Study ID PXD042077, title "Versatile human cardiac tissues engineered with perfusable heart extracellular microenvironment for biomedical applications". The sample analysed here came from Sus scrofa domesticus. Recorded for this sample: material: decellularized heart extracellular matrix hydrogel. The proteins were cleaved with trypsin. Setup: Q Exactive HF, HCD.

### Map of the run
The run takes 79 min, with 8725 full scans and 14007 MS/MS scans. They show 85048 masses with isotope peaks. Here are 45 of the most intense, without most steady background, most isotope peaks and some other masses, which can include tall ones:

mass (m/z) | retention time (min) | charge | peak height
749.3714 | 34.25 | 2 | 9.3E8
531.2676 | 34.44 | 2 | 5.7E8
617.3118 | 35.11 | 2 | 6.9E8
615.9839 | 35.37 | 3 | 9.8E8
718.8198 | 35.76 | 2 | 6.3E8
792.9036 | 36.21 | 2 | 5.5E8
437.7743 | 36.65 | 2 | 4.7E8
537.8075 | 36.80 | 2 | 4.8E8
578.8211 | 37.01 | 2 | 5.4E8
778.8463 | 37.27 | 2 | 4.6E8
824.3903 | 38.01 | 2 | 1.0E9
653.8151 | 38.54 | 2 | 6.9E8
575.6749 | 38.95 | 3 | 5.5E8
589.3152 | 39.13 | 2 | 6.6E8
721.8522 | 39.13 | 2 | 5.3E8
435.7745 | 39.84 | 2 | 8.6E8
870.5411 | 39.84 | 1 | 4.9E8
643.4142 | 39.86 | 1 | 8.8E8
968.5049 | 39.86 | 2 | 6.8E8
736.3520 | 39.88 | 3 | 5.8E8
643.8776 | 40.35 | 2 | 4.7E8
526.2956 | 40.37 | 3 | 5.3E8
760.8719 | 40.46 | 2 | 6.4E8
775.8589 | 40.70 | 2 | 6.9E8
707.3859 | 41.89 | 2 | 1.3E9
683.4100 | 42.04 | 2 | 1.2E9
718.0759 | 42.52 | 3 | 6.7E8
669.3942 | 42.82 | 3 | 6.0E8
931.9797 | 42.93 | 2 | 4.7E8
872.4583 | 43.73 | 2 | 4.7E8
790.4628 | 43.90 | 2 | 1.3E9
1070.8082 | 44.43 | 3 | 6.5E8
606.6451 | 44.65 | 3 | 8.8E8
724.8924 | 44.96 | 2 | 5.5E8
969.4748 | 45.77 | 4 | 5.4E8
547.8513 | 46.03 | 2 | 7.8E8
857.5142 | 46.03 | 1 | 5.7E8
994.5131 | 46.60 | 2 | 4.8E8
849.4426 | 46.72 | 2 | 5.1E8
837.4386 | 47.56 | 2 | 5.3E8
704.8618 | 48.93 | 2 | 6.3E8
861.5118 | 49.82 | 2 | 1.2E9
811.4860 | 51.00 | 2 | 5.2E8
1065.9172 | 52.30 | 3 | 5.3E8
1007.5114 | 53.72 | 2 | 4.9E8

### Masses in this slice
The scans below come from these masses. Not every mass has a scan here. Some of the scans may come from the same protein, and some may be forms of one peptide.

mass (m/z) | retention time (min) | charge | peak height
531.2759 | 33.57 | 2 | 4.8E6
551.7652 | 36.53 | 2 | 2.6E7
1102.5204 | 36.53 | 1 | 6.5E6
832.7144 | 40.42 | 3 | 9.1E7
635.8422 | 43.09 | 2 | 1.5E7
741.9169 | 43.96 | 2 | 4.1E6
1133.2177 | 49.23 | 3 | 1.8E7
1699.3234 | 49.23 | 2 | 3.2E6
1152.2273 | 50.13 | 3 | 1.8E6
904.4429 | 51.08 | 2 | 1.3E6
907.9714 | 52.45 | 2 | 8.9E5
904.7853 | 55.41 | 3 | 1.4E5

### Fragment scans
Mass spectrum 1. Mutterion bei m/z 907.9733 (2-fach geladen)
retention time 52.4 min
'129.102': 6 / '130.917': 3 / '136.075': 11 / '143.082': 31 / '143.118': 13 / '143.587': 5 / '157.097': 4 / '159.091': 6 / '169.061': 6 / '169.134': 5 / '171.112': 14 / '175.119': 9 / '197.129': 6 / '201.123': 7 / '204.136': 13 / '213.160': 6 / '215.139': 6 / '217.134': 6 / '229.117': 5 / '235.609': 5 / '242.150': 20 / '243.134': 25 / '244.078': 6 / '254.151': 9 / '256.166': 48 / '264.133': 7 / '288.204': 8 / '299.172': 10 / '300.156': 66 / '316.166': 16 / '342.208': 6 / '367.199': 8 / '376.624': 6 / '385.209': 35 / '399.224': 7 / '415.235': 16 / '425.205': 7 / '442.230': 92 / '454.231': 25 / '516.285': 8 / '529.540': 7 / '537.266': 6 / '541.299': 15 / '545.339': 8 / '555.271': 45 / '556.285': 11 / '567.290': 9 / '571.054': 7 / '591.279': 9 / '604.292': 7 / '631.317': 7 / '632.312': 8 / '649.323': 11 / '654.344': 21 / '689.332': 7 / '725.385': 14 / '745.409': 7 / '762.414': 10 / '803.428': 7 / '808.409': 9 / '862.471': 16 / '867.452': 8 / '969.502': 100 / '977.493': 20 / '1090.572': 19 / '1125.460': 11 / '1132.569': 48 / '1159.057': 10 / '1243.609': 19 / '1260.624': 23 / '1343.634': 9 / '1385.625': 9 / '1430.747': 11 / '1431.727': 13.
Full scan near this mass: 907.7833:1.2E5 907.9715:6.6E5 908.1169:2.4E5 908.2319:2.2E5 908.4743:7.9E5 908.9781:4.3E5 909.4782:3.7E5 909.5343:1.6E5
ID: [Carbamyl]-VLEGLQYPFAVTSYGK, probable
Labelled peaks:
* 969.502 = y9+
* 442.230 = b4+
* 300.156 = internal LEG
* 256.166 = b2+
* 1132.569 = y10+
* 555.271 = y5+
* 385.209 = b3+
* 143.082 = b1+
* 243.134 = internal LE
* 454.231 = y4+
* 1260.624 = y11+
* 654.344 = y6+
* 242.150 = internal LQ
* 1090.572 = b9+
* 1243.609 = y11-NH3+
* 316.166 = internal PFA
* 415.235 = internal PFAV
* 171.112 = internal GL
* 725.385 = y7+
* 1431.727 = b13-NH3+
* 204.136 = y2+
* 143.118 = internal GL-CO
* 1430.747 = y13+
* 136.075 = immonium Y
* 299.172 = internal GLQ
* 516.285 = internal PFAVT
* 367.199 = y3+
* 201.123 = internal VT
* 215.139 = internal LE-CO
* 537.266 = y5-H2O+
* 129.102 = y1-H2O+

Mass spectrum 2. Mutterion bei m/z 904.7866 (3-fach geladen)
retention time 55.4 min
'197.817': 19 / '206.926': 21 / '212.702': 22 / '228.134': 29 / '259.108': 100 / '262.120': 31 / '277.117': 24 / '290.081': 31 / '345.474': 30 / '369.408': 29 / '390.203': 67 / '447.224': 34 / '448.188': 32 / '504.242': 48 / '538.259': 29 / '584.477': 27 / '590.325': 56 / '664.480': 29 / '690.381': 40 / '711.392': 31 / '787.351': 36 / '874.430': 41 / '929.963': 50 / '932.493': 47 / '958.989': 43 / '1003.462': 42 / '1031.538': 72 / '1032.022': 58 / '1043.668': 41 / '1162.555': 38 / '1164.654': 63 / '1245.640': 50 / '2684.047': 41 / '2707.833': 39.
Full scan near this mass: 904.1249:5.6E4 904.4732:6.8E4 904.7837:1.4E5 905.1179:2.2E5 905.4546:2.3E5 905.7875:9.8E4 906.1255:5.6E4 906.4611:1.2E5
ID: [Acetyl]-SFLGGFFGPIC[Carbamidomethyl]EIDVVLNDGETRK, probable
Labelled peaks:
* 259.108 = b2-H2O+
* 1031.538 = y9+
* 390.203 = b3+
* 590.325 = y5+
* 1245.640 = y11+
* 504.242 = b5+
* 932.493 = y8+
* 447.224 = b4+
* 262.120 = internal GGF
* 228.134 = internal LGG
* 277.117 = b2+

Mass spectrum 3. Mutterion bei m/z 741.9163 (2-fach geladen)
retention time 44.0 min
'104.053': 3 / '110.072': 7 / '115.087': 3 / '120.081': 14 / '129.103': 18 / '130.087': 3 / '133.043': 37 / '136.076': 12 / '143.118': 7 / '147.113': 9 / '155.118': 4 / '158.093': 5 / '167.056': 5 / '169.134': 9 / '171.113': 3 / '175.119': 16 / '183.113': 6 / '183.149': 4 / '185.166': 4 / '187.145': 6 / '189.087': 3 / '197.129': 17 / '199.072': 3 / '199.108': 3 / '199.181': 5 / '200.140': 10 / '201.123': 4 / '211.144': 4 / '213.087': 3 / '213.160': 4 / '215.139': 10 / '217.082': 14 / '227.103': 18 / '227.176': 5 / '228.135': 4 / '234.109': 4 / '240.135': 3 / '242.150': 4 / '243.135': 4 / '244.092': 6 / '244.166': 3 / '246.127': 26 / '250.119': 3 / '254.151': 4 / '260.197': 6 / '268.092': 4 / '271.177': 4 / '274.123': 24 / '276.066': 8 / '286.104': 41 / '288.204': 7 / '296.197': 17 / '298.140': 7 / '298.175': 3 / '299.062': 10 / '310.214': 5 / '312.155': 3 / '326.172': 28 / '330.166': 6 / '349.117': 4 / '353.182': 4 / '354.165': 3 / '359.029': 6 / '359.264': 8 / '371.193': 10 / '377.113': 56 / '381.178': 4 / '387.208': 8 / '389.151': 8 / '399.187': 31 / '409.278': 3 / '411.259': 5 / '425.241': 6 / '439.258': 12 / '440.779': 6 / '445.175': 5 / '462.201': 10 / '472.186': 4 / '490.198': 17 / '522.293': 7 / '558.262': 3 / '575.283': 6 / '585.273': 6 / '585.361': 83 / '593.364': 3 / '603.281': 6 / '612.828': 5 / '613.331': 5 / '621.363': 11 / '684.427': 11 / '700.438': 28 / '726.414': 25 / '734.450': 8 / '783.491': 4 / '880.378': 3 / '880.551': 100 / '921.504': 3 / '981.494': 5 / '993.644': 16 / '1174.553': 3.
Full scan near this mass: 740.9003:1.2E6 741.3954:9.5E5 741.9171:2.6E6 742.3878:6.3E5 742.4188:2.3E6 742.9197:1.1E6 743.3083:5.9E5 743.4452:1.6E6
ID: TDC[Carbamidomethyl]LLPVVPEVLK, confident
Labelled peaks:
* 880.551 = y8+
* 585.361 = y5+
* 377.113 = b3+
* 133.043 = immonium C(cam)
* 326.172 = internal VPE
* 129.103 = y1-H2O+
* 490.198 = b4+
* 296.197 = internal PVV
* 993.644 = y9+
* 217.082 = b2+
* 439.258 = internal PEVL
* 684.427 = y6+
* 621.363 = internal PVVPEV
* 462.201 = a4+
* 147.113 = y1+
* 389.151 = internal DC[Carbamidomethyl]L
* 387.208 = internal C[Carbamidomethyl]LL
* 359.264 = y3+
* 522.293 = internal PVVPE
* 575.283 = a5+
* 603.281 = b5+
* 260.197 = y2+
* 440.779 = y8++
* 425.241 = internal VVPE
* 585.273 = b5-H2O+
* 310.214 = internal LPV
* 349.117 = a3+
* 783.491 = y7+
* 472.186 = b4-H2O+
* 199.072 = b2-H2O+
* 130.087 = y1-NH3+
* 409.278 = internal LPVV
* 189.087 = a2+

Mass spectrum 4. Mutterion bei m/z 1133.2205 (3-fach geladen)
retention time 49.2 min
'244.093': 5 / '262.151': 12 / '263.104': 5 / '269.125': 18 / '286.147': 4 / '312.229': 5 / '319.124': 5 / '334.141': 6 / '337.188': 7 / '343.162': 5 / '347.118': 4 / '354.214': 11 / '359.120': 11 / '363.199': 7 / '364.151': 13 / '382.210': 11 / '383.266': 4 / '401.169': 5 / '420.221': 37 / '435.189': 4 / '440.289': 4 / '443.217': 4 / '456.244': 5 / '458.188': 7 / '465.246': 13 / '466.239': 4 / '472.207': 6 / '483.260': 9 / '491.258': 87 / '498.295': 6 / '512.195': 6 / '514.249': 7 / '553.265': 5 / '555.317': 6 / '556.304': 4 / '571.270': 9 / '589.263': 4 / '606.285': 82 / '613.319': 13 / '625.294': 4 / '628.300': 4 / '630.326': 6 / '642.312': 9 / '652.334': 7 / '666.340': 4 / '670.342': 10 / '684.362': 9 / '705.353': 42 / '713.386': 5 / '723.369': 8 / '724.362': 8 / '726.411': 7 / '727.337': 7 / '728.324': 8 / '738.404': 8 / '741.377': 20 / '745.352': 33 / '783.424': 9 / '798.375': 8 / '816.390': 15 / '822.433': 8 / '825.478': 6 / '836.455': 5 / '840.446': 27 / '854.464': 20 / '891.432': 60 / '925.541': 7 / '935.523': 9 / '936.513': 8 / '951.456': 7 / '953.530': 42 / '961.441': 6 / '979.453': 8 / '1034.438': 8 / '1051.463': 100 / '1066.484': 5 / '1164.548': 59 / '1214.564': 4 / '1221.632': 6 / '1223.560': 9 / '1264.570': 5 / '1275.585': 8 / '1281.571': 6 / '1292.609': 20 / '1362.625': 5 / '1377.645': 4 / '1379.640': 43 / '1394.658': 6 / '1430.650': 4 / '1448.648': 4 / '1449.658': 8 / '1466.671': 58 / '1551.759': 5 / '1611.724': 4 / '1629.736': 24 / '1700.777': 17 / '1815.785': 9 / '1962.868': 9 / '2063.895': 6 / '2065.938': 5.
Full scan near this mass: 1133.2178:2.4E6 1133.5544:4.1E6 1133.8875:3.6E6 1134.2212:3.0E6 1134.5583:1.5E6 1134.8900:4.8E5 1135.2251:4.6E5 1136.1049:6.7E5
ID: VLVQDDLGLPNGLTFDAYSSQLC[Carbamidomethyl]WVDAGTSR, confident
Labelled peaks:
* 1051.463 = y9+
* 491.258 = y5+
* 606.285 = y6+
* 891.432 = y8+
* 1164.548 = y10+
* 1466.671 = y13+
* 1379.640 = y12+
* 705.353 = y7+
* 953.530 = b9+
* 420.221 = y4+
* 840.446 = b8+
* 1629.736 = y14+
* 1292.609 = y11+
* 269.125 = internal PNG
* 1700.777 = y15+
* 364.151 = internal TFD
* 262.151 = y2+
* 382.210 = internal GLPN
* 359.120 = internal QDD
* 670.342 = b6+
* 783.424 = b7+
* 1962.868 = y17+
* 483.260 = internal PNGLT
* 1815.785 = y16+
* 935.523 = b9-H2O+
* 1034.438 = y9-NH3+
* 822.433 = b8-H2O+
* 1275.585 = y11-NH3+
* 936.513 = b9-NH3+
* 363.199 = y3+
* 458.188 = internal VQDD
* 652.334 = b6-H2O+
* 925.541 = a9+
* 334.141 = internal FDA
* 630.326 = internal PNGLTF
* 472.207 = internal QDDL
* 555.317 = b5+
* 343.162 = internal VQD
* 312.229 = b3+
* 401.169 = internal DDLG
* 263.104 = internal FD
* 244.093 = internal QD
* 456.244 = internal LVQD
* 319.124 = internal C[Carbamidomethyl]W-CO
* 440.289 = b4+
* 435.189 = internal TFDA
* 589.263 = y6-NH3+
* 347.118 = internal C[Carbamidomethyl]W
* 1448.648 = y13-H2O+
* 1611.724 = y14-H2O+

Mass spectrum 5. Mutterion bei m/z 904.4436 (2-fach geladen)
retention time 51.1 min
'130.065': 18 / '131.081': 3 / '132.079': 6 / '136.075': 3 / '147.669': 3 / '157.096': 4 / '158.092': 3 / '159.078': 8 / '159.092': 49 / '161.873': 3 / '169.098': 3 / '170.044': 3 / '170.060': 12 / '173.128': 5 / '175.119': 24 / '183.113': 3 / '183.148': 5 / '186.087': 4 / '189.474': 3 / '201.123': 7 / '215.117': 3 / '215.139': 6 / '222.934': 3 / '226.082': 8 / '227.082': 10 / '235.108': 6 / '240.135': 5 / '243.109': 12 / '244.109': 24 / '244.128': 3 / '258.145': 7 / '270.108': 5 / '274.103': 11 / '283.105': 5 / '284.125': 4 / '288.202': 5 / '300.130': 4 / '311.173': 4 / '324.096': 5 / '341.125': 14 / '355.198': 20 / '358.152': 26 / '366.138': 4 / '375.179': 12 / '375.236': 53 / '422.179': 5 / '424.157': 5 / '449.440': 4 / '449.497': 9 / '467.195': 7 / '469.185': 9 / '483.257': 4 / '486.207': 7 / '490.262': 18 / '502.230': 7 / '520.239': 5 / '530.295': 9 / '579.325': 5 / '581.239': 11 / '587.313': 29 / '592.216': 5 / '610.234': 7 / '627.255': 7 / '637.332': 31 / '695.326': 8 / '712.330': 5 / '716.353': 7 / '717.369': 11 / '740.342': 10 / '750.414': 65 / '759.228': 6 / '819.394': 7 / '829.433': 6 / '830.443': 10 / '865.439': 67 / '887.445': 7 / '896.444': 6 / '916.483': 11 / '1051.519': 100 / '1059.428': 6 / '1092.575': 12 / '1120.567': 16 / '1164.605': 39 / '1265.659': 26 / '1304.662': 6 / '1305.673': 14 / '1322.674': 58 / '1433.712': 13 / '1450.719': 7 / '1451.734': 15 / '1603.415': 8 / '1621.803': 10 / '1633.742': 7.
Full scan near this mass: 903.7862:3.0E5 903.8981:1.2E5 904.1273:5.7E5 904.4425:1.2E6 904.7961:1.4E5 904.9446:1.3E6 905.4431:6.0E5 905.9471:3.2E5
ID: WGNQGTLWDLFDSLR, confident
Labelled peaks:
* 1051.519 = y8+
* 865.439 = y7+
* 750.414 = y6+
* 1322.674 = y11+
* 375.236 = y3+
* 159.092 = immonium W
* 1164.605 = y9+
* 637.332 = y5+
* 1265.659 = y10+
* 358.152 = b3+
* 175.119 = y1+
* 244.109 = b2+
* 490.262 = y4+
* 341.125 = b3-NH3+
* 1433.712 = y12-NH3+
* 243.109 = internal NQ
* 740.342 = b7-NH3+
* 1621.803 = y14+
* 469.185 = b4-NH3+
* 1633.742 = b14+
* 486.207 = b4+
* 201.123 = internal SL
* 1450.719 = y12+
* 627.255 = b6-NH3+
* 1304.662 = y11-H2O+
* 215.139 = internal TL
* 173.128 = internal SL-CO
* 288.202 = y2+
* 186.087 = internal QG
* 300.130 = internal GNQ
* 158.092 = y1-NH3+
* 183.113 = internal SL-H2O
Probable co-eluting peptide: SADFVVEAIGTEVGTLGFSIEGPSQAK, charge 3, m/z 903.79; its peaks: b2+ 159.078, b3+ 274.103, b5+ 520.239, y5+ 530.295, y6+ 587.313, y7+ 716.353, y11+ 1120.567

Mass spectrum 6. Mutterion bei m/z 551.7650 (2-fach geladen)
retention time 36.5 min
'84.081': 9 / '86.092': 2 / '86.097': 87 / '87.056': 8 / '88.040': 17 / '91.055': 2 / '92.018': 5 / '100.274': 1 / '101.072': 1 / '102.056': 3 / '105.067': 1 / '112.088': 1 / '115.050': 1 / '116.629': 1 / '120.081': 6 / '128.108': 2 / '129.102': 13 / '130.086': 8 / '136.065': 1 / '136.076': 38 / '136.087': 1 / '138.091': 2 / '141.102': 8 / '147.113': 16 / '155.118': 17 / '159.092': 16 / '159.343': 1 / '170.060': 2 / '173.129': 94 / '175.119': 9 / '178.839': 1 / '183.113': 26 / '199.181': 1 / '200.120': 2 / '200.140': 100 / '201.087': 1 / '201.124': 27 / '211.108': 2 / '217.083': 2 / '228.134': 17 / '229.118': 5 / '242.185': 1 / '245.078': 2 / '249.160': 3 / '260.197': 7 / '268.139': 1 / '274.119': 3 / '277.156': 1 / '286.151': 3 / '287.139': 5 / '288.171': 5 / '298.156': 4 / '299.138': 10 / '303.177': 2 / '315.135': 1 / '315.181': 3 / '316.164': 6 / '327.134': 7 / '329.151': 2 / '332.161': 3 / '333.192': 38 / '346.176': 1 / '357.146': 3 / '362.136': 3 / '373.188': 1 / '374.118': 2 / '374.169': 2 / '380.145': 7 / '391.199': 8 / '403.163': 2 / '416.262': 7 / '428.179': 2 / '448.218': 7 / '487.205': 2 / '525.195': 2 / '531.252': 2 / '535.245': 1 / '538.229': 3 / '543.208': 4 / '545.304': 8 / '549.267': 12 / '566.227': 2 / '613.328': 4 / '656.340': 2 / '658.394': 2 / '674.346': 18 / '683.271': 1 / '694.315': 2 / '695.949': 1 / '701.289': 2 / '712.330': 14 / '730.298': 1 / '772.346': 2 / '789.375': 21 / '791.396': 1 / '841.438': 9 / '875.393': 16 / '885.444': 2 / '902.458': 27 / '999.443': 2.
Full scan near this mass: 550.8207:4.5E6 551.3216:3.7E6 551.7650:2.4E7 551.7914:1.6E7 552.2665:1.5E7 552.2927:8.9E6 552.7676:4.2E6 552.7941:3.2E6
ID: NLYYTDWK, confident
Labelled peaks:
* 200.140 = a2+
* 86.097 = immonium L/I
* 136.076 = immonium Y
* 333.192 = y2+
* 88.040 = immonium D
* 228.134 = b2+
* 147.113 = y1+
* 875.393 = y6+
* 159.092 = immonium W
* 712.330 = y5+
* 129.102 = y1-H2O+
* 549.267 = y4+
* 299.138 = internal YY-CO
* 84.081 = immonium K-NH3
* 130.086 = y1-NH3+
* 87.056 = a1+
* 391.199 = b3+
* 448.218 = y3+
* 380.145 = internal YTD
* 327.134 = internal YY
* 316.164 = y2-NH3+
* 543.208 = internal YYTD
* 249.160 = internal LY-CO
* 362.136 = internal YTD-H2O
* 315.181 = y2-H2O+
* 403.163 = internal TDW
* 531.252 = y4-H2O+
* 694.315 = y5-H2O+
* 211.108 = b2-NH3+
* 374.169 = b3-NH3+
* 217.083 = internal TD
* 428.179 = internal YYT
* 566.227 = internal YTDW
* 277.156 = internal LY
* 373.188 = b3-H2O+
Probable co-eluting peptide: SILDEELQR, charge 2, m/z 551.79; its peaks: y1+ 175.119, b2+ 201.124, y2+ 303.177, y3+ 416.262, y4+ 545.304, y5+ 674.346, y6+ 789.375, y7+ 902.458

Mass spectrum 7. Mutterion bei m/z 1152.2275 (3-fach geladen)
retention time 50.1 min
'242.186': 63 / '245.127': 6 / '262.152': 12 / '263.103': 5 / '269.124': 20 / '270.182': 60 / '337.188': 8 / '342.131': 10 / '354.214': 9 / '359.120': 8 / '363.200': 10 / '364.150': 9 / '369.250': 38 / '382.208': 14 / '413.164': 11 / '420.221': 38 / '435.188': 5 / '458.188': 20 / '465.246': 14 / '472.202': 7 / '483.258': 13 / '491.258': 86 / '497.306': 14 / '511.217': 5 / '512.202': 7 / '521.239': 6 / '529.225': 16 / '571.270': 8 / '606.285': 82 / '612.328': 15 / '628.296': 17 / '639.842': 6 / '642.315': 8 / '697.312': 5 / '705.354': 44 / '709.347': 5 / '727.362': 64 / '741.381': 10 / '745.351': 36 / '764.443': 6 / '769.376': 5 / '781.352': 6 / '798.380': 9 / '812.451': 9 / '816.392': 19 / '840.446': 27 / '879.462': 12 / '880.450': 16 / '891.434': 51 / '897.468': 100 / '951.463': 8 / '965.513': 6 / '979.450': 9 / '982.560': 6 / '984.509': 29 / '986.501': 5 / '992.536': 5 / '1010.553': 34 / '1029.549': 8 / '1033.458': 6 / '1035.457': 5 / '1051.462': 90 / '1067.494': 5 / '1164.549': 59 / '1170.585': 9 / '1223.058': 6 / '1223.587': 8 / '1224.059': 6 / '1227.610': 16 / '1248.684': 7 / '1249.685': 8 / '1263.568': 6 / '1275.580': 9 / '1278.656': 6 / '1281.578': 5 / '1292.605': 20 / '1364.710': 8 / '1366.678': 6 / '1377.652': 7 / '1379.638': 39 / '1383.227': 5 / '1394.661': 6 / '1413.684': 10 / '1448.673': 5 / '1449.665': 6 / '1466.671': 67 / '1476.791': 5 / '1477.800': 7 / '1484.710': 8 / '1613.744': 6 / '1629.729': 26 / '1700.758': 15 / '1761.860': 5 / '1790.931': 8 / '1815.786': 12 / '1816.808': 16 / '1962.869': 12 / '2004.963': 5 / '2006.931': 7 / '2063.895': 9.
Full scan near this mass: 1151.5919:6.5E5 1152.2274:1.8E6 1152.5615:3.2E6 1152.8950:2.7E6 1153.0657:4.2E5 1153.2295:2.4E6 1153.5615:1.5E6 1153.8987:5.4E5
Compared with scan 4, this peptide measures about 57.02 Da heavier. The peaks in common include scan 4's y10+, y11+, y12+, y13+, y14+, y15+, y16+ and y17+. Moved by the same mass: that scan's b3+ to 369.250, b4+ to 497.306, b6+ to 727.362, b7+ to 840.446, b8+ to 897.468.
ID: [Carbamidomethyl]-VLVQDDLGLPNGLTFDAYSSQLC[Carbamidomethyl]WVDAGTSR, likely
Labelled peaks:
* 897.468 = b8+
* 1051.462 = y9+
* 491.258 = y5+
* 606.285 = y6+
* 1466.671 = y13+
* 727.362 = b6+
* 242.186 = a2+
* 270.182 = b2+
* 1164.549 = y10+
* 891.434 = y8+
* 705.354 = y7+
* 1379.638 = y12+
* 420.221 = y4+
* 369.250 = b3+
* 1010.553 = b9+
* 840.446 = b7+
* 1629.729 = y14+
* 269.124 = internal PNG
* 1292.605 = y11+
* 458.188 = internal VQDD
* 880.450 = b8-NH3+
* 1700.758 = y15+
* 382.208 = internal GLPN
* 497.306 = b4+
* 483.258 = internal PNGLT
* 879.462 = b8-H2O+
* 1815.786 = y16+
* 1962.869 = y17+
* 262.152 = y2+
* 363.200 = y3+
* 1275.580 = y11-NH3+
* 2063.895 = y18+
* 364.150 = internal TFD
* 812.451 = a7+
* 359.120 = internal QDD
* 472.202 = internal QDDL
* 245.127 = y2-NH3+
* 1223.058 = y22++
* 982.560 = a9+
* 1033.458 = y9-H2O+
* 1449.665 = y13-H2O+ isotope
* 1448.673 = y13-H2O+
* 709.347 = b6-H2O+
* 992.536 = b9-H2O+
* 263.103 = internal FD
* 435.188 = internal TFDA

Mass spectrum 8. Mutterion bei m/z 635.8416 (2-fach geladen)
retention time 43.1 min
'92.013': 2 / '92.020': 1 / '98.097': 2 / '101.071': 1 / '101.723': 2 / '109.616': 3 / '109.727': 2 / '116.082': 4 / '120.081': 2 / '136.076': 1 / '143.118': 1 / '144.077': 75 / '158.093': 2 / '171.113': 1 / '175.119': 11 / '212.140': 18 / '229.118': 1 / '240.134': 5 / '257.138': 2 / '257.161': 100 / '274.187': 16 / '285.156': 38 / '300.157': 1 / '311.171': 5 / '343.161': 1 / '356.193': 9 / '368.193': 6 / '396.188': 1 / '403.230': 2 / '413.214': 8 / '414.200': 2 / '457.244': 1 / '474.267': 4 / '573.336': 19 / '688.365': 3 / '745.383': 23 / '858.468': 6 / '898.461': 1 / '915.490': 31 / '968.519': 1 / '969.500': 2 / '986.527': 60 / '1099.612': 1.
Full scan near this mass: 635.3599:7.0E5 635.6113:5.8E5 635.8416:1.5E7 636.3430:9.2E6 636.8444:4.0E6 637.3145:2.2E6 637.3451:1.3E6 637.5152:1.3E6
ID: [Carbamidomethyl]-VQADGAGRRGAR, unlikely
Labelled peaks:
* 257.161 = a2+
* 986.527 = y10+
* 285.156 = b2+
* 915.490 = y9+
* 175.119 = y1+
* 356.193 = b3+
* 969.500 = y10-NH3+
* 158.093 = y1-NH3+
* 101.071 = immonium Q
* 898.461 = y9-NH3+

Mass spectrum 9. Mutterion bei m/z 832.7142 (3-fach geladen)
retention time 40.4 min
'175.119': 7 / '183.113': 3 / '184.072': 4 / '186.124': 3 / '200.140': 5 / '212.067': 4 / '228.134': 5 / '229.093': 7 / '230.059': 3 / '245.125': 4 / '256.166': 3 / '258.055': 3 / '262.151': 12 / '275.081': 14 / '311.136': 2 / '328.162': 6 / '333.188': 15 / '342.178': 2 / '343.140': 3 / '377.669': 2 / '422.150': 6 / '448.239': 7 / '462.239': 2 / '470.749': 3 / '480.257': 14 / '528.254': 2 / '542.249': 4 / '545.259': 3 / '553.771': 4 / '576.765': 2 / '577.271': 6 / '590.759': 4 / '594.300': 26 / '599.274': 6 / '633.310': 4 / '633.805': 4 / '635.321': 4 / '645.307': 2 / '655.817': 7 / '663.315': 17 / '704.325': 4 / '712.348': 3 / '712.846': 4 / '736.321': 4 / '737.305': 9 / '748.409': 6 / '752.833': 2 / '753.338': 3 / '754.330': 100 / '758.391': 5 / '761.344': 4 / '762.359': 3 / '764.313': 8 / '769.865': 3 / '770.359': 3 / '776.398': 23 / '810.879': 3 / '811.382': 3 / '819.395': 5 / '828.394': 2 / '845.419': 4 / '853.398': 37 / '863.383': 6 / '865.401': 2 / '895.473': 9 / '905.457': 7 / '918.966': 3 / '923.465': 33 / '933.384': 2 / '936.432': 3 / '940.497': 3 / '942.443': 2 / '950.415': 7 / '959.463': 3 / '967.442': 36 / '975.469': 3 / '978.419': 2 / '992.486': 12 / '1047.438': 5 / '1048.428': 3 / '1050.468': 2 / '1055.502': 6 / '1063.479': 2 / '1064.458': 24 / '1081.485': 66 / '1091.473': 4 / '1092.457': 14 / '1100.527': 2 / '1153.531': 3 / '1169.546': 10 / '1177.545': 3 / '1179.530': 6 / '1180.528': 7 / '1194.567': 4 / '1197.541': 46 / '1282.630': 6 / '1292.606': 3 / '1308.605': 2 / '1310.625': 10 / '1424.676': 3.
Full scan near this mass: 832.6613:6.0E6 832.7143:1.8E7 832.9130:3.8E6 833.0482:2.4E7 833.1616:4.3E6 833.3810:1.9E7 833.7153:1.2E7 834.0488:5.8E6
ID: not identified

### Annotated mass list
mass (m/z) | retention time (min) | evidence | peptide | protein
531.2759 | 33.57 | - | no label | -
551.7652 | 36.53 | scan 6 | NLYYTDWK | Nidogen-1 (A0A8D0Z7S0)
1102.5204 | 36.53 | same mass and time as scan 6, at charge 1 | NLYYTDWK | Nidogen-1 (A0A8D0Z7S0)
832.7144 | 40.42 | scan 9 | no label | -
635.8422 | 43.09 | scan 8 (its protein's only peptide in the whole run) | [Carbamidomethyl]-VQADGAGRRGAR (only a guess) | Solute carrier family 25 member 33 (A0A480JH88), if the peptide is right (rests on one peptide)
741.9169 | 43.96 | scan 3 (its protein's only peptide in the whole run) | TDC[Carbamidomethyl]LLPVVPEVLK | Complement component C6 (A0A8D1SWI7) (rests on one peptide)
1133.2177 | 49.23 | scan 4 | VLVQDDLGLPNGLTFDAYSSQLC[Carbamidomethyl]WVDAGTSR | Nidogen-1 (A0A8D0Z7S0)
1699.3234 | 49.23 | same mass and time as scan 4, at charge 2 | VLVQDDLGLPNGLTFDAYSSQLC[Carbamidomethyl]WVDAGTSR | Nidogen-1 (A0A8D0Z7S0)
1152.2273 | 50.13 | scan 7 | [Carbamidomethyl]-VLVQDDLGLPNGLTFDAYSSQLC[Carbamidomethyl]WVDAGTSR (uncertain) | Nidogen-1 (A0A8D0Z7S0), if the peptide is right
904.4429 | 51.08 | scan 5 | WGNQGTLWDLFDSLR | Mitochondrial antiviral-signaling protein (G8HUY6)
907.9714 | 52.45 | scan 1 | [Carbamyl]-VLEGLQYPFAVTSYGK | Nidogen-1 (A0A8D0Z7S0)
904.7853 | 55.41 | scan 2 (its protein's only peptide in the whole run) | [Acetyl]-SFLGGFFGPIC[Carbamidomethyl]EIDVVLNDGETRK | VPS26A (rests on one peptide)

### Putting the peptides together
- Scans 1, 4 and 6: 3 peptides of Nidogen-1 (A0A8D0Z7S0). These scans cover residues 1096-1126 and 1140-1163 of its 1241 residues. Scan 7 may belong here too.